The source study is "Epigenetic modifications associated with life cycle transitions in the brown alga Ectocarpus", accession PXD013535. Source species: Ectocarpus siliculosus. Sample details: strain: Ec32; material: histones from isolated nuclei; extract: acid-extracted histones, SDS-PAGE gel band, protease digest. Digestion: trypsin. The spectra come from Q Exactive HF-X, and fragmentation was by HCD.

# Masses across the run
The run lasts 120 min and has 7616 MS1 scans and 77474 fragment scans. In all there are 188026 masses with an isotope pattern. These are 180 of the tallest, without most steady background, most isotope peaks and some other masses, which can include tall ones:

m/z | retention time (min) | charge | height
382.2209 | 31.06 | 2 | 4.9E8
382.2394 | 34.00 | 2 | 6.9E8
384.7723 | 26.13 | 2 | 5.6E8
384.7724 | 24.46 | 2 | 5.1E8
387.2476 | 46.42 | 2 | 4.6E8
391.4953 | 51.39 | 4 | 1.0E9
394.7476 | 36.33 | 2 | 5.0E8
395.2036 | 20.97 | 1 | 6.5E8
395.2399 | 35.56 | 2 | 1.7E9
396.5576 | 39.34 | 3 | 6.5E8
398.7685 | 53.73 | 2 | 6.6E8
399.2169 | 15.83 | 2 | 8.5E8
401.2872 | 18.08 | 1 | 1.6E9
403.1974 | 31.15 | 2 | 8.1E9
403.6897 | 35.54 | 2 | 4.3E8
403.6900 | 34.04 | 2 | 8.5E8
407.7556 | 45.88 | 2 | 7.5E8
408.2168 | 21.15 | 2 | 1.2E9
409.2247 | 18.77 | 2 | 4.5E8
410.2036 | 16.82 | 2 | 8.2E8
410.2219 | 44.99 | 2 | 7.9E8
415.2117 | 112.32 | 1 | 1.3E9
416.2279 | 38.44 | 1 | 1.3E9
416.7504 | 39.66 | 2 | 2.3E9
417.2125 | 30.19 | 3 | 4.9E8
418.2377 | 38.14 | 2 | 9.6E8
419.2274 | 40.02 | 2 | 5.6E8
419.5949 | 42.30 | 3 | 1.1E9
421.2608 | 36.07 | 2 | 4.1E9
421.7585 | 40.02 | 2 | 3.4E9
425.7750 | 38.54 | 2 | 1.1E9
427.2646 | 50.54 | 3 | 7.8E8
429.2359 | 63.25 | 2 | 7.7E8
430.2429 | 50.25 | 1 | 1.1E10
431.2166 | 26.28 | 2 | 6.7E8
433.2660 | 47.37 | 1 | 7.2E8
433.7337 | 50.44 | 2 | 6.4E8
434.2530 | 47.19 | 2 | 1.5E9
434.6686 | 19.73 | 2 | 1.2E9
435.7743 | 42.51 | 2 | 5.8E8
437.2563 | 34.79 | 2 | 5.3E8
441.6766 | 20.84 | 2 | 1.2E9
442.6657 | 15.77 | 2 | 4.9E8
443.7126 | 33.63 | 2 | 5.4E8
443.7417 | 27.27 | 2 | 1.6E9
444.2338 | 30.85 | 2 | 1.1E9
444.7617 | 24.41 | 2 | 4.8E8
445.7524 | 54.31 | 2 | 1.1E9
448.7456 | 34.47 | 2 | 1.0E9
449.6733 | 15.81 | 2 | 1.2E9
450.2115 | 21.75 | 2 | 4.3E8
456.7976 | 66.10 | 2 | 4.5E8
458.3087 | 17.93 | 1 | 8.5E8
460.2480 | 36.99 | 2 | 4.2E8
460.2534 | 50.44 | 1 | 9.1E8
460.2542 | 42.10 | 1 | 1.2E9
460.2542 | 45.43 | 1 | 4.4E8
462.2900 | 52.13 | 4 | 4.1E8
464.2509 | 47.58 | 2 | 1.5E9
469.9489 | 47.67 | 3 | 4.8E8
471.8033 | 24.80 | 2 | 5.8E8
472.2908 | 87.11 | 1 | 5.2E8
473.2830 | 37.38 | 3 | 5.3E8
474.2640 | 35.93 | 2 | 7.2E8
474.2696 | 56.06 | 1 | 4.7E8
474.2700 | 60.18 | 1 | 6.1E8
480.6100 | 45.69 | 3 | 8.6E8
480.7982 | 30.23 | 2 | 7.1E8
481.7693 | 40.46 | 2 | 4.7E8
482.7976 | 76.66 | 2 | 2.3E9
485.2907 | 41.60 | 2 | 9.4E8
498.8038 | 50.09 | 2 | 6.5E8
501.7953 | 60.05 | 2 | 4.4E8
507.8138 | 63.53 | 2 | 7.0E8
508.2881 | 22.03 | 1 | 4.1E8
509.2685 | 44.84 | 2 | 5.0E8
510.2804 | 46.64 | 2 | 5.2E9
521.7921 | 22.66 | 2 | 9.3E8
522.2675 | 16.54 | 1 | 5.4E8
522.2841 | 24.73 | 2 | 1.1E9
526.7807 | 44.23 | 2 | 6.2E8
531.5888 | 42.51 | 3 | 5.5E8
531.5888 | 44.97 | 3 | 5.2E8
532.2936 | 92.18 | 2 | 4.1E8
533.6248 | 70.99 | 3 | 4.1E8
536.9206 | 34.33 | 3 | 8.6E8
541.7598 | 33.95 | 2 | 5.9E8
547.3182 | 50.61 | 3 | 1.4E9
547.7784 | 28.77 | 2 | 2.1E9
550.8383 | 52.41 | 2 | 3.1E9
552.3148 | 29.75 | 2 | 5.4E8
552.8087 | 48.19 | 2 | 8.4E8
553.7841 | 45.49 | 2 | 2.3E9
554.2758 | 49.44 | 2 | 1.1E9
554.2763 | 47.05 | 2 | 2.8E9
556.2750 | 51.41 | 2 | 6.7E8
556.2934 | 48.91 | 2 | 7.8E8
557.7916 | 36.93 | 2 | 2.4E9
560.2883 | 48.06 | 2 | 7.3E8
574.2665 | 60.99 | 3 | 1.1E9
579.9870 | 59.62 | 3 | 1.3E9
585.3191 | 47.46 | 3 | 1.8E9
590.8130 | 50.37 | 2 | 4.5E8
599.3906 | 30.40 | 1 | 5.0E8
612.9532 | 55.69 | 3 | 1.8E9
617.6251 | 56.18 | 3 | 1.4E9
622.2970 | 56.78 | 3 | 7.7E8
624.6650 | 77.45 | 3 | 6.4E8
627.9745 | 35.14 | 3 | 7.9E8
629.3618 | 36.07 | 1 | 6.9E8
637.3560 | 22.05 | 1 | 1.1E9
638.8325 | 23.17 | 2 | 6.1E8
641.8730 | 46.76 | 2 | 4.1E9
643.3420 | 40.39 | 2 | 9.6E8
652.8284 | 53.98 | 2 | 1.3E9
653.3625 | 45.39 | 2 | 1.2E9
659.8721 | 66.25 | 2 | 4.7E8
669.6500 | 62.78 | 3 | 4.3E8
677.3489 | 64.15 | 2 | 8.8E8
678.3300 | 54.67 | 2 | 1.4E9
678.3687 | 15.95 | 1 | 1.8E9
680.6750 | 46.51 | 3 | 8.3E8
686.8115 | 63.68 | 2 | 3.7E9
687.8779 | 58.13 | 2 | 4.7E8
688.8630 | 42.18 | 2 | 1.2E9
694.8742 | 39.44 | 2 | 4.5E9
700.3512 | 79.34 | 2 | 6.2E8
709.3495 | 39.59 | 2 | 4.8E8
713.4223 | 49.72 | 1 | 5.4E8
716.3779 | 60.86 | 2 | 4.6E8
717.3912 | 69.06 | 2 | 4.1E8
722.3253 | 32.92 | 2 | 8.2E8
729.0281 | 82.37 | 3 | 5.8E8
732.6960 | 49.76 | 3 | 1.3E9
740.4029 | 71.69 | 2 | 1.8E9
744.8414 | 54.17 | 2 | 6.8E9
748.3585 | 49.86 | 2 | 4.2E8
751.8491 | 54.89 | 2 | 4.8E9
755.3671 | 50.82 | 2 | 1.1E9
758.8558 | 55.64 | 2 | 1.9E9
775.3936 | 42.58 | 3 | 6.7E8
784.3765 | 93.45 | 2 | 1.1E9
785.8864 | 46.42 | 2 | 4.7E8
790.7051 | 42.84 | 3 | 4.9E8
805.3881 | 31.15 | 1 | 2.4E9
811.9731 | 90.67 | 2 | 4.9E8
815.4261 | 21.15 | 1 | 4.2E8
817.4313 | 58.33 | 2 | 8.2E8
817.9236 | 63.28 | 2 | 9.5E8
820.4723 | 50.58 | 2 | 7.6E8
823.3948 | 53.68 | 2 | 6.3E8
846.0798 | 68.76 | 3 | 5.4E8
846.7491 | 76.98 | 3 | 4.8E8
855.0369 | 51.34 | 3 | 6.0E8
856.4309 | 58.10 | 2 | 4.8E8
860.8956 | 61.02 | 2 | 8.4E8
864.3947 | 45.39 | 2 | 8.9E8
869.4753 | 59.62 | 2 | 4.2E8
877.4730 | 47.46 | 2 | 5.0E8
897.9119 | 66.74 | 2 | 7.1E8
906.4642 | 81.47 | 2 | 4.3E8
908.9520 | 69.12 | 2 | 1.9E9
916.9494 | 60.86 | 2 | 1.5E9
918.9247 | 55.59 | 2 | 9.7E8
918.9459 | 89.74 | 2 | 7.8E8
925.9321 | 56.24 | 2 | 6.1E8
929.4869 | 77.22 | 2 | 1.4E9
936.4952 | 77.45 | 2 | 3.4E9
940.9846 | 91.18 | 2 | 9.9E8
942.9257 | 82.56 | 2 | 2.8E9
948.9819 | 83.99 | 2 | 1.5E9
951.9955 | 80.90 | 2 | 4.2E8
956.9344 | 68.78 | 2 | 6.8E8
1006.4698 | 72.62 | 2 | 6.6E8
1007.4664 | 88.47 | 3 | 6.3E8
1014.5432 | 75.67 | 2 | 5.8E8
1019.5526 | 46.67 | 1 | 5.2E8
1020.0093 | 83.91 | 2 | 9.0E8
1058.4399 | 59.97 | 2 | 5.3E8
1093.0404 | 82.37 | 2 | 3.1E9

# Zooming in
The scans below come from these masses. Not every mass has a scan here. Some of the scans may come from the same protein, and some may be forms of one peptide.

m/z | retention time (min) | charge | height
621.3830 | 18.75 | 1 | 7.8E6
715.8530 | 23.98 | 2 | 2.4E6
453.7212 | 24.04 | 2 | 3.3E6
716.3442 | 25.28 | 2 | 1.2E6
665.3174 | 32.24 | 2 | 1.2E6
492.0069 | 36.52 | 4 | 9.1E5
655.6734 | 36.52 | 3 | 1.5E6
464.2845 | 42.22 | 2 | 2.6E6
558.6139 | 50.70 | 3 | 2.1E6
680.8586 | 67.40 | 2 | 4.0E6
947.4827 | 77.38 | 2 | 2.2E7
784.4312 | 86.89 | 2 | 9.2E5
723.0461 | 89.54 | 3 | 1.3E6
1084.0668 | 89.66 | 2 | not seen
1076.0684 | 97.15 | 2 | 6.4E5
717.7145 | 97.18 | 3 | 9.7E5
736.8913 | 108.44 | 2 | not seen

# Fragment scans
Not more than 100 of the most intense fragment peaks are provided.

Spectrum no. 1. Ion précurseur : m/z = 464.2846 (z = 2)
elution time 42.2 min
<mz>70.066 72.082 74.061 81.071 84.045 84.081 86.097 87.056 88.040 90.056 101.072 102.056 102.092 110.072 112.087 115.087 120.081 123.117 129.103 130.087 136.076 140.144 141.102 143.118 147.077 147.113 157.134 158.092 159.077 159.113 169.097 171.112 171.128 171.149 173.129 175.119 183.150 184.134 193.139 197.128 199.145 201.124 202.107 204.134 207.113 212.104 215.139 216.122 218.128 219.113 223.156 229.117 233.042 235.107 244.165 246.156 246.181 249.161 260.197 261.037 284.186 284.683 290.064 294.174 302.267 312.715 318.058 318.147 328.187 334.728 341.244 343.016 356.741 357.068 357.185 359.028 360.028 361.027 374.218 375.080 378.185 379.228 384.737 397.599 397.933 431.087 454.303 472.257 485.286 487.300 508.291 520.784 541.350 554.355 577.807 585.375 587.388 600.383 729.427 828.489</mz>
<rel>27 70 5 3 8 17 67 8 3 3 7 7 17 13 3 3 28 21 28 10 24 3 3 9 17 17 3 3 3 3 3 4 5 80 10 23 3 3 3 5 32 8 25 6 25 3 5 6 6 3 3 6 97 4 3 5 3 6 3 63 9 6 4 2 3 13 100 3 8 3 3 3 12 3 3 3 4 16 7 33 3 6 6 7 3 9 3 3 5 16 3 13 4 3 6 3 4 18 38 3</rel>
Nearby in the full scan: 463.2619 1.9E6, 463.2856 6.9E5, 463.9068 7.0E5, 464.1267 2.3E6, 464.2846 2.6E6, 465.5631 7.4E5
Peptide: VVEIIQAR
Confidence in the match: secure, 99%
Source protein: Uncharacterized protein (Esi_0066_0081, D8LRH3)
Fragment assignments:
72.082 → imm(V)
84.045 → imm(E-H2O)
86.097 → imm(L/I)
101.072 → imm(Q)
102.056 → imm(E)
112.087 → imm(R-NH3)
158.092 → y1-NH3
171.149 → a2
175.119 → y1
199.145 → b2
246.156 → y2
328.187 → b3
357.185 → y3-NH3
374.218 → y3
487.300 → y4
554.355 → b5
600.383 → y5
729.427 → y6
828.489 → y7

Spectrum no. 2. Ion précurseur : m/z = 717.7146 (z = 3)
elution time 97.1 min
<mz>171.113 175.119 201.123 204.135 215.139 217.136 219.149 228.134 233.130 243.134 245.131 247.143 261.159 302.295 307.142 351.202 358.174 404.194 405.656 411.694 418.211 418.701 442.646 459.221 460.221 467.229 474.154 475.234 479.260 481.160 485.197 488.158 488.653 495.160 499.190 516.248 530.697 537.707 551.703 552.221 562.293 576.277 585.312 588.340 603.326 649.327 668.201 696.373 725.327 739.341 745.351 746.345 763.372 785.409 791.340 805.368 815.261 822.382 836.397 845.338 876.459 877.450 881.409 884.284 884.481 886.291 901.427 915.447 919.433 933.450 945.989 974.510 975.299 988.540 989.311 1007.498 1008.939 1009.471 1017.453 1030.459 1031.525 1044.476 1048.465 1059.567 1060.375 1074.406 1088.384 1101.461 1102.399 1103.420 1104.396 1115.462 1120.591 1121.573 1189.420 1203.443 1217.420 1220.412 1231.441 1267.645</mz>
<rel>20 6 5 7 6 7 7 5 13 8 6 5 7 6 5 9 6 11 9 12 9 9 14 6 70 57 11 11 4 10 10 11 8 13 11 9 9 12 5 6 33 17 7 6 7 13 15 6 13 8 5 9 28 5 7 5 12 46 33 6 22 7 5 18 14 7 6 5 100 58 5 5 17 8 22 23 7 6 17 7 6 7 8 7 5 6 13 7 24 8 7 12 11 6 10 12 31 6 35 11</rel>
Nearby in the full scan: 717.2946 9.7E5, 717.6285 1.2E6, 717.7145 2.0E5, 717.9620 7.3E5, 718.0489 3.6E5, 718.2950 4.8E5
Peptide: AVVGSSLGNVFLMLNSPNFGK
Confidence in the match: secure, 99%
Source protein: Uncharacterized protein (Esi_0011_0194, D8LCS1)
Fragment assignments:
171.113 → b2
204.135 → y2
233.130 → y4(2+)
351.202 → y3
562.293 → y5
649.327 → y6
745.351 → y7-H2O
746.345 → y7-NH3
763.372 → y7
785.409 → b9
876.459 → y8
884.481 → b10
1007.498 → y9
1031.525 → y20-H2O(2+)
1120.591 → y10
1267.645 → y11

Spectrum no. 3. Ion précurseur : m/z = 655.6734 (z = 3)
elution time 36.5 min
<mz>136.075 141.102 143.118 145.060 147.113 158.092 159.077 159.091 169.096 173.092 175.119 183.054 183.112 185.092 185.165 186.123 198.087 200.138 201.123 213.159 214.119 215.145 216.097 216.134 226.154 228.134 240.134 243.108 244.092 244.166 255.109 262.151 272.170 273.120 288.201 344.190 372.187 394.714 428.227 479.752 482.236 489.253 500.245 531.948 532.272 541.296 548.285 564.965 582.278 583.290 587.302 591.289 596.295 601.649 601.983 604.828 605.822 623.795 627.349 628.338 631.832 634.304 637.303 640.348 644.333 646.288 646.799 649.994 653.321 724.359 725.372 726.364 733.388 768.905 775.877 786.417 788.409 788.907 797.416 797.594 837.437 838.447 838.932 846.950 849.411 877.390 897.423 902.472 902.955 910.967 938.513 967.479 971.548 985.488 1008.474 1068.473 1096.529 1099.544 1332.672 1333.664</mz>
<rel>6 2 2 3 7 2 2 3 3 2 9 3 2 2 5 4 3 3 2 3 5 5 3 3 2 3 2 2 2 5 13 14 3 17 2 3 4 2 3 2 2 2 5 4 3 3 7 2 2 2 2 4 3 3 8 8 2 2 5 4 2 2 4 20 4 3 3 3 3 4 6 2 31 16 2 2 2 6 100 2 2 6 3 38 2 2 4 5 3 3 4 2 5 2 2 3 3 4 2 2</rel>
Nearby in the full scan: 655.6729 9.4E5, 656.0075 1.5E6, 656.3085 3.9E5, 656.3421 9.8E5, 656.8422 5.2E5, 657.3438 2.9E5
Peptide: GSQVGAWALHQSRPVESR
Confidence in the match: secure, 99%
Source protein: pyridoxal 5'-phosphate synthase (Esi_0207_0057, D7FQS6)
Fragment assignments:
145.060 → b2
158.092 → y1-NH3
159.091 → imm(W)
175.119 → y1
198.087 → internal-SQ-H2O
200.138 → internal-QV-CO
216.097 → internal-SQ
228.134 → internal-QV
255.109 → b3-H2O
262.151 → y2
273.120 → b3
344.190 → a4
372.187 → b4
479.752 → y8(2+)
482.236 → b6-H2O
500.245 → b6
548.285 → y9(2+)
564.965 → y15(3+)
604.828 → y10(2+)
631.832 → y11-NH3(2+)
640.348 → y11(2+)
649.994 → precursor-NH3(3+)
733.388 → y12(2+)
768.905 → y13(2+)
788.409 → y14-H2O(2+)
788.907 → y14-NH3(2+)
797.416 → y14(2+)
838.447 → y15-NH3(2+)
846.950 → y15(2+)
902.472 → y16-NH3(2+)
910.967 → y16(2+)

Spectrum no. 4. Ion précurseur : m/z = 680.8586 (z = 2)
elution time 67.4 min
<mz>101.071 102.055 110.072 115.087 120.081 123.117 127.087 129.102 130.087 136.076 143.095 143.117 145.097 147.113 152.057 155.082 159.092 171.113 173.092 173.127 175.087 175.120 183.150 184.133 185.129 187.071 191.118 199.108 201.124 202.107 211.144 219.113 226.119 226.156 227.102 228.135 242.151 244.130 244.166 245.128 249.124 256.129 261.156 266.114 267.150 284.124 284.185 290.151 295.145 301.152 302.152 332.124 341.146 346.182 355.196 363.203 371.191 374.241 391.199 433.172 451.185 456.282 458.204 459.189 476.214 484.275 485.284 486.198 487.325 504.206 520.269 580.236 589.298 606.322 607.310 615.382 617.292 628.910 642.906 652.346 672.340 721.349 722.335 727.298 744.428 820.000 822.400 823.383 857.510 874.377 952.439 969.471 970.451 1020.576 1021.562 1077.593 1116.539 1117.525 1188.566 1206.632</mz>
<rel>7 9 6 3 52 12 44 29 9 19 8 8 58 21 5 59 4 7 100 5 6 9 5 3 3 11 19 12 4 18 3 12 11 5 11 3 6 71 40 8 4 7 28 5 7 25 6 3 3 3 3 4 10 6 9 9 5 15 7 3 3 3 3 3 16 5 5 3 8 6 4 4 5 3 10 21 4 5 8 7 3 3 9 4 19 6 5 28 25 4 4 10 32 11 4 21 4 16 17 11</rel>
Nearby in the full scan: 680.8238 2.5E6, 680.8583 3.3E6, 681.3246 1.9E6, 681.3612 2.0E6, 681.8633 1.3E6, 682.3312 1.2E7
Peptide: GPEGYLEGALLNK
Confidence in the match: secure, 99%
Source protein: Uncharacterized protein (Esi_0011_0194, D8LCS1)
Fragment assignments:
102.055 → imm(E)
127.087 → a2
129.102 → y1-H2O
130.087 → y1-NH3
136.076 → imm(Y)
147.113 → y1
155.082 → b2
242.151 → internal-GAL
244.130 → y2-NH3
256.129 → a3
261.156 → y2
266.114 → b3-H2O
284.124 → b3
341.146 → b4
371.191 → internal-LEGA
374.241 → y3
476.214 → a5
486.198 → b5-H2O
487.325 → y4
504.206 → b5
589.298 → a6
615.382 → y6
617.292 → b6
652.346 → y12(2+)
672.340 → precursor-NH3(2+)
744.428 → y7
857.510 → y8
969.471 → b10-H2O
1020.576 → y9
1077.593 → y10
1206.632 → y11

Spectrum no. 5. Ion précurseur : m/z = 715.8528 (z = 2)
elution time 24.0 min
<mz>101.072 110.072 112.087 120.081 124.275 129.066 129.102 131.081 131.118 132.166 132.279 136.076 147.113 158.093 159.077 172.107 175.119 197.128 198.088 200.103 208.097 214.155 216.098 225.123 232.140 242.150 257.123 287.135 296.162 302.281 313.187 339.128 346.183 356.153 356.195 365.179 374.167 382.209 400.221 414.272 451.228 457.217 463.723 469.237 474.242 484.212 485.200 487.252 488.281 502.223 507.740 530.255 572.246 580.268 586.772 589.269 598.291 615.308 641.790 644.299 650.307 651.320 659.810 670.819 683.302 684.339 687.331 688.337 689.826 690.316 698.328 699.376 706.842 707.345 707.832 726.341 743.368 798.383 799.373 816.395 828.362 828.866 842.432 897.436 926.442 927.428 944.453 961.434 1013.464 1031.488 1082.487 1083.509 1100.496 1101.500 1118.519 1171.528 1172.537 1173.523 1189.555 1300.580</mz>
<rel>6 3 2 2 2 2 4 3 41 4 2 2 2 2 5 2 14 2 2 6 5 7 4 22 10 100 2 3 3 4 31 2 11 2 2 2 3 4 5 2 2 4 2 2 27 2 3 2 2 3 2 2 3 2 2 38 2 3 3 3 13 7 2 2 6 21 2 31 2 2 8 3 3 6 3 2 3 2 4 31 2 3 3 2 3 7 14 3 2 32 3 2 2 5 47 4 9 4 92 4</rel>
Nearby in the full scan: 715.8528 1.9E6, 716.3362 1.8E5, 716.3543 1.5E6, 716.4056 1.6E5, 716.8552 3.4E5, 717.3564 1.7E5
Peptide: LQASSQQVDQNGR
Confidence in the match: secure, 99%
Source protein: Uncharacterized protein (Esi_0011_0194, D8LCS1)
Fragment assignments:
101.072 → imm(Q)
112.087 → imm(R-NH3)
131.081 → internal-AS-CO
158.093 → y1-NH3
159.077 → internal-AS
172.107 → internal-QA-CO
175.119 → y1
198.088 → internal-SQ-H2O
200.103 → internal-QA
214.155 → a2
216.098 → internal-SQ
225.123 → b2-NH3
232.140 → y2
242.150 → b2
257.123 → internal-QQ
287.135 → internal-QAS
296.162 → b3-NH3
313.187 → b3
346.183 → y3
356.195 → internal-QQV
374.167 → internal-QASS
382.209 → b4-H2O
400.221 → b4
457.217 → y4-NH3
463.723 → y8-H2O(2+)
469.237 → b5-H2O
474.242 → y4
487.252 → b5
572.246 → y5-NH3
586.772 → y11-NH3(2+)
589.269 → y5
615.308 → b6
650.307 → y12-H2O(2+)
688.337 → y6
706.842 → precursor-H2O(2+)
707.345 → precursor-NH3(2+)
726.341 → b7-NH3
743.368 → b7
798.383 → y7-H2O
799.373 → y7-NH3
816.395 → y7
842.432 → b8
926.442 → y8-H2O
927.428 → y8-NH3
944.453 → y8
1031.488 → y9
1101.500 → y10-NH3
1118.519 → y10
1172.537 → y11-NH3
1189.555 → y11
1300.580 → y12-NH3

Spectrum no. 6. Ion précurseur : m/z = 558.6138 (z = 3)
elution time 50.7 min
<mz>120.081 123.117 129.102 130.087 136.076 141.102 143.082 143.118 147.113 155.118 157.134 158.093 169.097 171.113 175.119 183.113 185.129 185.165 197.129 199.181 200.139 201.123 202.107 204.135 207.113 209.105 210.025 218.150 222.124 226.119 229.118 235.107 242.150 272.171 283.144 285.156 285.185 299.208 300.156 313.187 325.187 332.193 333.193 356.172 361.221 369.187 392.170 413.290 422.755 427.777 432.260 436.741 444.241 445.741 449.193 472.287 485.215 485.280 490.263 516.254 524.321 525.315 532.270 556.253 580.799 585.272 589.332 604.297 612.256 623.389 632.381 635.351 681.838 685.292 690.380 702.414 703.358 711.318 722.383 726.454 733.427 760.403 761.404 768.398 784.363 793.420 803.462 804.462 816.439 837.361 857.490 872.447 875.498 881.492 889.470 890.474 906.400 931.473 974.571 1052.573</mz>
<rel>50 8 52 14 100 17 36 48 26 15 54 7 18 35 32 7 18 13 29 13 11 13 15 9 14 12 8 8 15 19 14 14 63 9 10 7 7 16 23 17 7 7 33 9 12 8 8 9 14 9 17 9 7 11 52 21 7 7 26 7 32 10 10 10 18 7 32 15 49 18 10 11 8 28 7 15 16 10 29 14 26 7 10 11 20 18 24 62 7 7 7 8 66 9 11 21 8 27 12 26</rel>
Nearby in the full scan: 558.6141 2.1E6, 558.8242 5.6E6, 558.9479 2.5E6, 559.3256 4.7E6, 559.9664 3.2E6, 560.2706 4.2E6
Peptide: AHFEAEVPASYTVPR
Confidence in the match: secure, 99%
Source protein: Arf-GAP domain-containing protein (Esi_0000_0630, D8LBT0)
Fragment assignments:
120.081 → imm(F)
136.076 → imm(Y)
158.093 → y1-NH3
175.119 → y1
209.105 → b2
272.171 → y2
300.156 → internal-AEV
356.172 → b3
445.741 → y8(2+)
472.287 → y4
485.215 → b4
556.253 → b5
635.351 → y5
685.292 → b6
722.383 → y6
784.363 → b7
793.420 → y7
890.474 → y8
Probable second peptide in the scan: IAQLTAELTR, 2+, precursor 558.32. Ions: b2 185.129, b3 313.187, y5 589.332, y6 690.380, y7 803.462

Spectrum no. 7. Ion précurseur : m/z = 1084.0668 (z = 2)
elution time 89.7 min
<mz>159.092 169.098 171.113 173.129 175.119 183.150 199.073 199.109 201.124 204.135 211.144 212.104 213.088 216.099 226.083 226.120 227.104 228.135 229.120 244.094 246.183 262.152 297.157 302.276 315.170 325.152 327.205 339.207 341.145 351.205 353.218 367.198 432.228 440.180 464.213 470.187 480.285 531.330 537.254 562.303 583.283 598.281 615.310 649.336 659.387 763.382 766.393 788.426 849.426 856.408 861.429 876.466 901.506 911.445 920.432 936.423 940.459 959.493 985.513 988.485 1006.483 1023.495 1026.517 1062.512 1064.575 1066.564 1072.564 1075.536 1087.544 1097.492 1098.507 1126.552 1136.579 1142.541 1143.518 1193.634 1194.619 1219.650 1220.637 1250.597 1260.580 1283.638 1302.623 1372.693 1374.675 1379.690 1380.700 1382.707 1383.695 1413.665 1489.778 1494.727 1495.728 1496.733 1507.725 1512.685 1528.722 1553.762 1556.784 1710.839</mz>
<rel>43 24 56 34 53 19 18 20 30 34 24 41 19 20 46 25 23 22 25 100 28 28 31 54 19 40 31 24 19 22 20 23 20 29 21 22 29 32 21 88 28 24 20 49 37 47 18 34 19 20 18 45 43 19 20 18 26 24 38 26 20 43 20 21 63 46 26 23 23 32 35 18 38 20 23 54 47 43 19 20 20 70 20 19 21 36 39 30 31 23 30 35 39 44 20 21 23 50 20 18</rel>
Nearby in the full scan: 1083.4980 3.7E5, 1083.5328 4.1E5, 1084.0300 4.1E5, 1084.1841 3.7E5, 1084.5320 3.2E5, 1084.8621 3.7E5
Against scan 2, the neutral mass is about 16.00 Da heavier. Shared peaks include that scan's b2, y2, y3, y5, y6, y7 and y8. Shifted by that mass: that scan's y9 to 1023.495, y10 to 1136.579, y11 to 1283.638.
Peptide: AVVGSSLGNVFLM[+15.9949]LNSPNFGK
Confidence in the match: secure, 99%
Source protein: Uncharacterized protein (Esi_0011_0194, D8LCS1)
Fragment assignments:
171.113 → b2
204.135 → y2
297.157 → internal-LNS-H2O
315.170 → internal-LNS
327.205 → b4
351.205 → y3
562.303 → y5
649.336 → y6
763.382 → y7
876.466 → y8
940.459 → y18-H2O(2+)
959.493 → y9-CH4SO
1006.483 → y9-NH3
1023.495 → y9
1075.536 → precursor-NH3(2+)
1136.579 → y10
1219.650 → y11-CH4SO
1283.638 → y11
1382.707 → y12
1489.778 → y14-CH4SO
1496.733 → y13
1553.762 → y14

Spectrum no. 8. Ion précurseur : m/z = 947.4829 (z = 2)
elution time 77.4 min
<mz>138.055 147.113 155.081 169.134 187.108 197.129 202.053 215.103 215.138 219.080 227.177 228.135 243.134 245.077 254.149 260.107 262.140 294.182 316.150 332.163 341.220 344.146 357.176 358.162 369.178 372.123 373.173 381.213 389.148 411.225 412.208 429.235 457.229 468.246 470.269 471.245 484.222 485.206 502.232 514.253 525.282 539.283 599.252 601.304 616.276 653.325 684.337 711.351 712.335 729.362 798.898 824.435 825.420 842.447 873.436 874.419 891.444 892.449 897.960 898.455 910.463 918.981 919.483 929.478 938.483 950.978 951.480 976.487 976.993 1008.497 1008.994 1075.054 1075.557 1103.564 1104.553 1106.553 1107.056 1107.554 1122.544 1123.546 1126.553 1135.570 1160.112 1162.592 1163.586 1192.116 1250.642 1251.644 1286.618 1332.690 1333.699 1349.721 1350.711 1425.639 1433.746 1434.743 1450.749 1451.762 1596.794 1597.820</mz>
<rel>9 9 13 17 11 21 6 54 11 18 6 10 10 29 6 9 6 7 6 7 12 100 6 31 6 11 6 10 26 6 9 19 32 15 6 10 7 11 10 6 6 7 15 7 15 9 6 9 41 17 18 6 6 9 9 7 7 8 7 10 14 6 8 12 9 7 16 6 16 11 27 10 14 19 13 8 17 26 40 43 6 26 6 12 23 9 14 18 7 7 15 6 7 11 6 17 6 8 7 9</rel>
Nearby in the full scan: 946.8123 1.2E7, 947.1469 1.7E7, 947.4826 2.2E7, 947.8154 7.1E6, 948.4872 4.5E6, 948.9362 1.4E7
Peptide: no confident match

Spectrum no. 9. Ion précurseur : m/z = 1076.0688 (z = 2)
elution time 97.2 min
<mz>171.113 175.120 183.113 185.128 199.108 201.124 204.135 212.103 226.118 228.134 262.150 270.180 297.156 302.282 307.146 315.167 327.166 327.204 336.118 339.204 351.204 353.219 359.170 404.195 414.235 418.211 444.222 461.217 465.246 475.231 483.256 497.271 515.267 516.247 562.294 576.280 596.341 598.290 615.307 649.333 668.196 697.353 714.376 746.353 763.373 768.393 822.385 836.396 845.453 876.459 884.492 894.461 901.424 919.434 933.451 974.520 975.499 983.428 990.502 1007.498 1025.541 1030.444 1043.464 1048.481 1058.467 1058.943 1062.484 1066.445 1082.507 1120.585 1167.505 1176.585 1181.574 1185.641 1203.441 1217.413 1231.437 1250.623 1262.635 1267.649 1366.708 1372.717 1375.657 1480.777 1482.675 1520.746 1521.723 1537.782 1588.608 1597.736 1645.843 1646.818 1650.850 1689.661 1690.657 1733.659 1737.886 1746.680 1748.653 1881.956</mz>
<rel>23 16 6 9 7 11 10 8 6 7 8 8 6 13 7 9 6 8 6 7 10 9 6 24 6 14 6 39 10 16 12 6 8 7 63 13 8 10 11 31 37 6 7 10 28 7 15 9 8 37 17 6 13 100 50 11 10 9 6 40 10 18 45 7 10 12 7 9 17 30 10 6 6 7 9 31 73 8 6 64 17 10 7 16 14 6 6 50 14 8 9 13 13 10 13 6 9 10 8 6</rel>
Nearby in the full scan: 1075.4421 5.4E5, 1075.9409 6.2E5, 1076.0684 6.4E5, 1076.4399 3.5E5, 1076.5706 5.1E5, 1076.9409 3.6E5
Same neutral mass as scan 2, in a different charge state and at about the same time. Shared peaks include scan 2's y3, y5, y6, y7, y8, y9, y10 and y11.
Peptide: AVVGSSLGNVFLMLNSPNFGK
Confidence in the match: secure, 99%
Source protein: Uncharacterized protein (Esi_0011_0194, D8LCS1)
Fragment assignments:
171.113 → b2
204.135 → y2
270.180 → b3
297.156 → internal-LNS-H2O
315.167 → internal-LNS
327.204 → b4
351.204 → y3
359.170 → internal-PNF
414.235 → b5
418.211 → internal-GNVF
465.246 → y4
483.256 → b6-H2O
562.294 → y5
596.341 → b7-H2O
649.333 → y6
746.353 → y7-NH3
763.373 → y7
768.393 → b9-NH3
876.459 → y8
884.492 → b10
1007.498 → y9
1120.585 → y10
1250.623 → y11-NH3
1267.649 → y11
1366.708 → y12
1480.777 → y13
1520.746 → y14-NH3
1537.782 → y14
1650.850 → y15
1737.886 → y16
1881.956 → y18

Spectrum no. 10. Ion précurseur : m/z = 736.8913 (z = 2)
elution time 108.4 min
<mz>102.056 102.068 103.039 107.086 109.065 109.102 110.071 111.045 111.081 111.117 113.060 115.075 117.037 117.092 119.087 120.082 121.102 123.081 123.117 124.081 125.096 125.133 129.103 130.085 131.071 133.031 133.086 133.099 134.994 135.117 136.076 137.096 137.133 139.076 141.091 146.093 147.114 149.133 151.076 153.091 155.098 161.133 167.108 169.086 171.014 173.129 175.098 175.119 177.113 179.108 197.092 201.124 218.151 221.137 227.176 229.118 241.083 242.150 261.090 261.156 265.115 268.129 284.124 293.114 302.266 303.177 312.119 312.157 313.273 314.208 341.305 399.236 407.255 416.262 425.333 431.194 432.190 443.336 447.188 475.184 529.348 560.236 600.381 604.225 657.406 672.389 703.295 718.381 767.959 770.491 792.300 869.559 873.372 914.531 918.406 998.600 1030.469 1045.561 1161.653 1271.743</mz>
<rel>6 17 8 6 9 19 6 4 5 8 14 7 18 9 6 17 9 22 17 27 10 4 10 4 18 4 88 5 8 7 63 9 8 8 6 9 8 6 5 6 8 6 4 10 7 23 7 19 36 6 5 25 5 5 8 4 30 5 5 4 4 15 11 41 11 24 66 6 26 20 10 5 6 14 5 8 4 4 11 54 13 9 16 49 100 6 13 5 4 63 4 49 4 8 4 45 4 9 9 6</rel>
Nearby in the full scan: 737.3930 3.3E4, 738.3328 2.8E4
Peptide: no peptide assigned

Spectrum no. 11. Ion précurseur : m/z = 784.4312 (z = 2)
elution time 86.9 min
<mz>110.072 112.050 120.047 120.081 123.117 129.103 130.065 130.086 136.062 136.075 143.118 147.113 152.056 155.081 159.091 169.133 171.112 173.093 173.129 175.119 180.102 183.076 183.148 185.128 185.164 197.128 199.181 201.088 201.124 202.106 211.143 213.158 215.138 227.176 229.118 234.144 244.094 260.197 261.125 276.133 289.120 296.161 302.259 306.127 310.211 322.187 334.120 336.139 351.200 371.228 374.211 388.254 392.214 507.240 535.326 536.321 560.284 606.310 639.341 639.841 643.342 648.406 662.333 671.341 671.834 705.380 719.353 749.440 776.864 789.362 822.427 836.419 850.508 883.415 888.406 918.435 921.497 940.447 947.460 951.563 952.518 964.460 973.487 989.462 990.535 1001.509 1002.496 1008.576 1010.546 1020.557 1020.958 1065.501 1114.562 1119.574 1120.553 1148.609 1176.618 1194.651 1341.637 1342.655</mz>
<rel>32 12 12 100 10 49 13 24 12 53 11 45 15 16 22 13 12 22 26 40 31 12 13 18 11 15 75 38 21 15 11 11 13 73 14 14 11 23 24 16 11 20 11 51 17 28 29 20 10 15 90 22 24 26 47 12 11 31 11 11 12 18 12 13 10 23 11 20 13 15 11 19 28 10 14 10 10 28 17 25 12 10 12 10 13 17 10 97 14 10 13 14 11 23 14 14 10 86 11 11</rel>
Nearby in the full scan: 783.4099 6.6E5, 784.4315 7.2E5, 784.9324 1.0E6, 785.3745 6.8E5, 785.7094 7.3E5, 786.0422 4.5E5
Peptide: LLM[+15.9949]WGTTTIFQLK
Confidence in the match: secure, 99%
Source protein: Uncharacterized protein (Esi_0011_0194, D8LCS1)
Fragment assignments:
120.081 → imm(F)
129.103 → y1-H2O
130.086 → y1-NH3
147.113 → y1
159.091 → imm(W)
199.181 → a2
227.176 → b2
260.197 → y2
310.211 → b3-CH4SO
371.228 → y3-NH3
374.211 → b3
388.254 → y3
535.326 → y4
560.284 → b4
648.406 → y5
662.333 → y11-H2O(2+)
671.341 → y11(2+)
850.508 → y7
951.563 → y8
1008.576 → y9
1194.651 → y10
Probable second peptide in the scan: EALM[+15.9949]TTVHAM[+15.9949]TATQMVVDGTSK, 3+, precursor 785.37. Ions: b2 201.088, y2 234.144, y4 392.214, y5 507.240, y6 606.310, y7 705.380, y8 836.419

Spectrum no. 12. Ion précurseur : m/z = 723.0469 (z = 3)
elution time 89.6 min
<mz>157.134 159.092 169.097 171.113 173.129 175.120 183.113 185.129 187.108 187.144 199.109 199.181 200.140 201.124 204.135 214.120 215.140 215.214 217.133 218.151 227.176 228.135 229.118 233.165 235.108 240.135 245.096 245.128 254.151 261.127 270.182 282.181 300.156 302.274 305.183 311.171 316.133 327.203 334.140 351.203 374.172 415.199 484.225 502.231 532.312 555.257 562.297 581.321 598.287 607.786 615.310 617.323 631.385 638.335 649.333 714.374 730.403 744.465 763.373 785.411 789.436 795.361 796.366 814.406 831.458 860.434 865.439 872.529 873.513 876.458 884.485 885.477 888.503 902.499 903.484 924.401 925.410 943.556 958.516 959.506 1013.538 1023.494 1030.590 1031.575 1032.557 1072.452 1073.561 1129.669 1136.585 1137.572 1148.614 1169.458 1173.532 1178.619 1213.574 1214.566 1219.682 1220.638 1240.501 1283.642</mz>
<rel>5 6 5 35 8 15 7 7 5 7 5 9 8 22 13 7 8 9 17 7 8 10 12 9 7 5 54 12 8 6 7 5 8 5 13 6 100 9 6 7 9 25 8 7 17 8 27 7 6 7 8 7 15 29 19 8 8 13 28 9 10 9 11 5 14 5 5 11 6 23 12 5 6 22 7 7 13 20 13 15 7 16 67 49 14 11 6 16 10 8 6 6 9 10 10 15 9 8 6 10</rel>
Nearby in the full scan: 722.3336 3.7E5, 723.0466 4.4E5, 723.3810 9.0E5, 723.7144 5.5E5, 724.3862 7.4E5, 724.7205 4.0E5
Same neutral mass as scan 7, in a different charge state and at about the same time. Recurring here: scan 7's y3, y5, y6, y7, y8, y9, y10 and y11.
Peptide: AVVGSSLGNVFLM[+15.9949]LNSPNFGK
Confidence in the match: secure, 99%
Source protein: Uncharacterized protein (Esi_0011_0194, D8LCS1)
Fragment assignments:
171.113 → b2
187.108 → y2-NH3
204.135 → y2
270.182 → b3
327.203 → b4
351.203 → y3
562.297 → y5
649.333 → y6
763.373 → y7
785.411 → b9
876.458 → y8
884.485 → b10
1013.538 → b11-H2O
1023.494 → y9
1136.585 → y10
1283.642 → y11
Probable second peptide in the scan: GLPFEATIDDVLR, 2+, precursor 723.39. Ions: y1 175.120, b6 615.310, y5 617.323, y7 831.458, y8 902.499

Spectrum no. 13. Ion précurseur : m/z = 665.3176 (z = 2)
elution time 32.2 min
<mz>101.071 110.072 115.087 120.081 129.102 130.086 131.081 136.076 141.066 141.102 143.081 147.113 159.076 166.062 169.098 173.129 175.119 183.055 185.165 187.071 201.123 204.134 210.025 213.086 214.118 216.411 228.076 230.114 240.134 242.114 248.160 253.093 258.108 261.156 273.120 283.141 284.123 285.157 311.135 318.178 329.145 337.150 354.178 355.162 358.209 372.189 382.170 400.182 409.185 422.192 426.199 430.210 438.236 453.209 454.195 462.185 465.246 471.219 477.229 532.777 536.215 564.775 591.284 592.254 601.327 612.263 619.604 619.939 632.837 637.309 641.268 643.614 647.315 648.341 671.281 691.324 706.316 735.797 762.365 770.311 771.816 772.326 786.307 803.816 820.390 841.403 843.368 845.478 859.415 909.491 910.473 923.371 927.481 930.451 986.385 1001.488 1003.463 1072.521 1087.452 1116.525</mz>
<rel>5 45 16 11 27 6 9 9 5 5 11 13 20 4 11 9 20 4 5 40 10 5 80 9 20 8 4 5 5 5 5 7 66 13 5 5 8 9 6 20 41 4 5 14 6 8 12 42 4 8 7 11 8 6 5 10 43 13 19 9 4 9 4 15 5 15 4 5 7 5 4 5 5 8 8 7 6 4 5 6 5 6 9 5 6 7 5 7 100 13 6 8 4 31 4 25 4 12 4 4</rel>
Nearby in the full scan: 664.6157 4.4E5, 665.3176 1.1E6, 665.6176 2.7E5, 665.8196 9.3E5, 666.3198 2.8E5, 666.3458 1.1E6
Peptide: DAAAAAPAVDGGDTK
Confidence in the match: secure, 99%
Source protein: Uncharacterized protein (Esi_0018_0107, D7FNL4)
Fragment assignments:
115.087 → internal-AA-CO
129.102 → y1-H2O
130.086 → y1-NH3
141.102 → internal-AP-CO
143.081 → internal-AA
147.113 → y1
159.076 → a2
169.098 → internal-AP
187.071 → b2
214.118 → internal-AAA
230.114 → a3
240.134 → internal-AAP
248.160 → y2
258.108 → b3
285.157 → internal-AAAA
311.135 → b4-H2O
329.145 → b4
372.189 → a5
382.170 → b5-H2O
400.182 → b5
430.210 → y9(2+)
453.209 → b6-H2O
471.219 → b6
477.229 → y5
592.254 → y6
691.324 → y7
762.365 → y8
841.403 → y9-H2O
859.415 → y9
930.451 → y10
1001.488 → y11
1072.521 → y12

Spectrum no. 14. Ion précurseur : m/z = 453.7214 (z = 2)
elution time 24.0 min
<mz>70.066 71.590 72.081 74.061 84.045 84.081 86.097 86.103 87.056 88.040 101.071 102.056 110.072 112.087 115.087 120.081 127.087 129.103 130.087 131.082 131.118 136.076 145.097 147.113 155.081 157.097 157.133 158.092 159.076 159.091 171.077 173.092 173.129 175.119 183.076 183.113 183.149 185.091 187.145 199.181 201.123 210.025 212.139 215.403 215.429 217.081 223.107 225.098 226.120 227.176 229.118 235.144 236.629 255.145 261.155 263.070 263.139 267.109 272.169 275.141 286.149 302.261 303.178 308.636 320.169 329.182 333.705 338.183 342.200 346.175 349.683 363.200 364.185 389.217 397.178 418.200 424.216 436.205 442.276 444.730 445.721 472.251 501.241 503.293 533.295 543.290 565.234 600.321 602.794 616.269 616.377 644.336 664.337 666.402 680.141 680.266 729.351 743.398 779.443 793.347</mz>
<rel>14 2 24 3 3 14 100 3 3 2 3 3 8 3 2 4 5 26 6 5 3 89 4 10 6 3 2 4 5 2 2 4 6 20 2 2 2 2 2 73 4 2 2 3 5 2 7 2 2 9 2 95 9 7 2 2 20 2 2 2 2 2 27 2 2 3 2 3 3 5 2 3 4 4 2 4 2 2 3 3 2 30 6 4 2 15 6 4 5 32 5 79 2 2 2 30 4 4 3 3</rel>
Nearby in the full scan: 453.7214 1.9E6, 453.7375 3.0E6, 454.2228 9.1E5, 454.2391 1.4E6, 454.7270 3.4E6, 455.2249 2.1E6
Peptide: LIDM[+15.9949]DQR
Confidence in the match: secure, 99%
Source protein: Uncharacterized protein (Esi_0011_0194, D8LCS1)
Fragment assignments:
84.045 → imm(Q-NH3)
86.097 → imm(L/I)
88.040 → imm(D)
101.071 → imm(Q)
112.087 → imm(R-NH3)
158.092 → y1-NH3
175.119 → y1
199.181 → a2
227.176 → b2
286.149 → y2-NH3
303.178 → y2
342.200 → b3
397.178 → y6(2+)
418.200 → y3
501.241 → y4-CH4SO
565.234 → y4
616.269 → y5-CH4SO
680.266 → y5
729.351 → y6-CH4SO
793.347 → y6

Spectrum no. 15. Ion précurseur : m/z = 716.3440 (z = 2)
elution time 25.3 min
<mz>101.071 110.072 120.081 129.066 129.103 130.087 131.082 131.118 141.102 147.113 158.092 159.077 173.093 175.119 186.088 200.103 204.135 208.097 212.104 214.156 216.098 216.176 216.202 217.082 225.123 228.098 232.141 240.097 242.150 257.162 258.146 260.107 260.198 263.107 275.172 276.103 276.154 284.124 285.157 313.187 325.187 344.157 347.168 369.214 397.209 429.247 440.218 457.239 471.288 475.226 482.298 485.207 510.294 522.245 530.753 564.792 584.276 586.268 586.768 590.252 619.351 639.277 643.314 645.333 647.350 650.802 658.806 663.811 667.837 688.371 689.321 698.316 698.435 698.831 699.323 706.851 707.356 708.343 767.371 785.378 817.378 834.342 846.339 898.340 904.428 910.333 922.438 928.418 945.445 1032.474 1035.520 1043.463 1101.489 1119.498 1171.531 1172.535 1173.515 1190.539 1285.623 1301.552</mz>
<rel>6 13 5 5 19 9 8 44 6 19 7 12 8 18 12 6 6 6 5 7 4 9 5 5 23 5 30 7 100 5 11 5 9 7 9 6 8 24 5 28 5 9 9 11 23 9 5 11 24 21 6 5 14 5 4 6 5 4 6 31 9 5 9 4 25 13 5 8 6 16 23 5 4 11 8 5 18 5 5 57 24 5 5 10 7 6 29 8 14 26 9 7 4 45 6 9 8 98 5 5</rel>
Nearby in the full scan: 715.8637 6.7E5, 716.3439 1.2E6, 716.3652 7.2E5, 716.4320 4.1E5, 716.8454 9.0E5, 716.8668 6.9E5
Compared with scan 5, this peptide measures about 0.98 Da heavier. Shared peaks include scan 5's b2, b3, y1 and y2. Moved by the same mass: scan 5's y3 to 347.168, y4 to 475.226, y5 to 590.252, y6 to 689.321, y7 to 817.378.
Peptide: LQASSQQVDQN[+0.9840]GR
Confidence in the match: secure, 98%
Source protein: Uncharacterized protein (Esi_0011_0194, D8LCS1)
Fragment assignments:
101.071 → imm(Q)
131.082 → internal-AS-CO
158.092 → y1-NH3
159.077 → internal-AS
175.119 → y1
200.103 → internal-QA
214.156 → a2
216.098 → internal-SQ
225.123 → b2-NH3
232.141 → y2
242.150 → b2
313.187 → b3
344.157 → internal-SQQ
347.168 → y3
475.226 → y4
586.768 → y11-H2O(2+)
590.252 → y5
650.802 → y12-H2O(2+)
689.321 → y6
817.378 → y7
928.418 → y8-NH3
945.445 → y8
1032.474 → y9
1101.489 → y10-H2O
1119.498 → y10
1172.535 → y11-H2O
1173.515 → y11-NH3
1190.539 → y11

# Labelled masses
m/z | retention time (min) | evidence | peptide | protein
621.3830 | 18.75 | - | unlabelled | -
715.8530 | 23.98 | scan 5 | LQASSQQVDQNGR | Uncharacterized protein (D8LCS1)
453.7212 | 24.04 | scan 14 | LIDM[+15.9949]DQR | Uncharacterized protein (D8LCS1)
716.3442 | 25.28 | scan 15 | LQASSQQVDQN[+0.9840]GR | Uncharacterized protein (D8LCS1)
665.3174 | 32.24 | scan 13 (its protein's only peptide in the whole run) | DAAAAAPAVDGGDTK | Uncharacterized protein (D7FNL4) (rests on one peptide)
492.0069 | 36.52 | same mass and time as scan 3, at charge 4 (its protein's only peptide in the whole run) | GSQVGAWALHQSRPVESR | pyridoxal 5'-phosphate synthase (D7FQS6) (rests on one peptide)
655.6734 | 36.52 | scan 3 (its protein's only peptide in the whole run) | GSQVGAWALHQSRPVESR | pyridoxal 5'-phosphate synthase (D7FQS6) (rests on one peptide)
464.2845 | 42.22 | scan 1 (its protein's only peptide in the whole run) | VVEIIQAR | Uncharacterized protein (D8LRH3) (rests on one peptide)
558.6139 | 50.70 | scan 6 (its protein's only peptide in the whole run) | AHFEAEVPASYTVPR | Arf-GAP domain-containing protein (D8LBT0) (rests on one peptide)
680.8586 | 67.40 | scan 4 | GPEGYLEGALLNK | Uncharacterized protein (D8LCS1)
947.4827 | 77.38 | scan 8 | unlabelled | -
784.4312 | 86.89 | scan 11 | LLM[+15.9949]WGTTTIFQLK | Uncharacterized protein (D8LCS1)
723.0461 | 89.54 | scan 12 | AVVGSSLGNVFLM[+15.9949]LNSPNFGK | Uncharacterized protein (D8LCS1)
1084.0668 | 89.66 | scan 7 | AVVGSSLGNVFLM[+15.9949]LNSPNFGK | Uncharacterized protein (D8LCS1)
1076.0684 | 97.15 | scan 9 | AVVGSSLGNVFLMLNSPNFGK | Uncharacterized protein (D8LCS1)
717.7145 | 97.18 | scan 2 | AVVGSSLGNVFLMLNSPNFGK | Uncharacterized protein (D8LCS1)
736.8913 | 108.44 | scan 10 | unlabelled | -

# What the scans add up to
- Scans 2, 4, 5, 7, 9, 11, 12, 14 and 15: 5 peptides of Uncharacterized protein (Esi_0011_0194, D8LCS1). These scans cover residues 71-83, 95-107, 119-139, 157-163 and 180-192 of its 249 residues.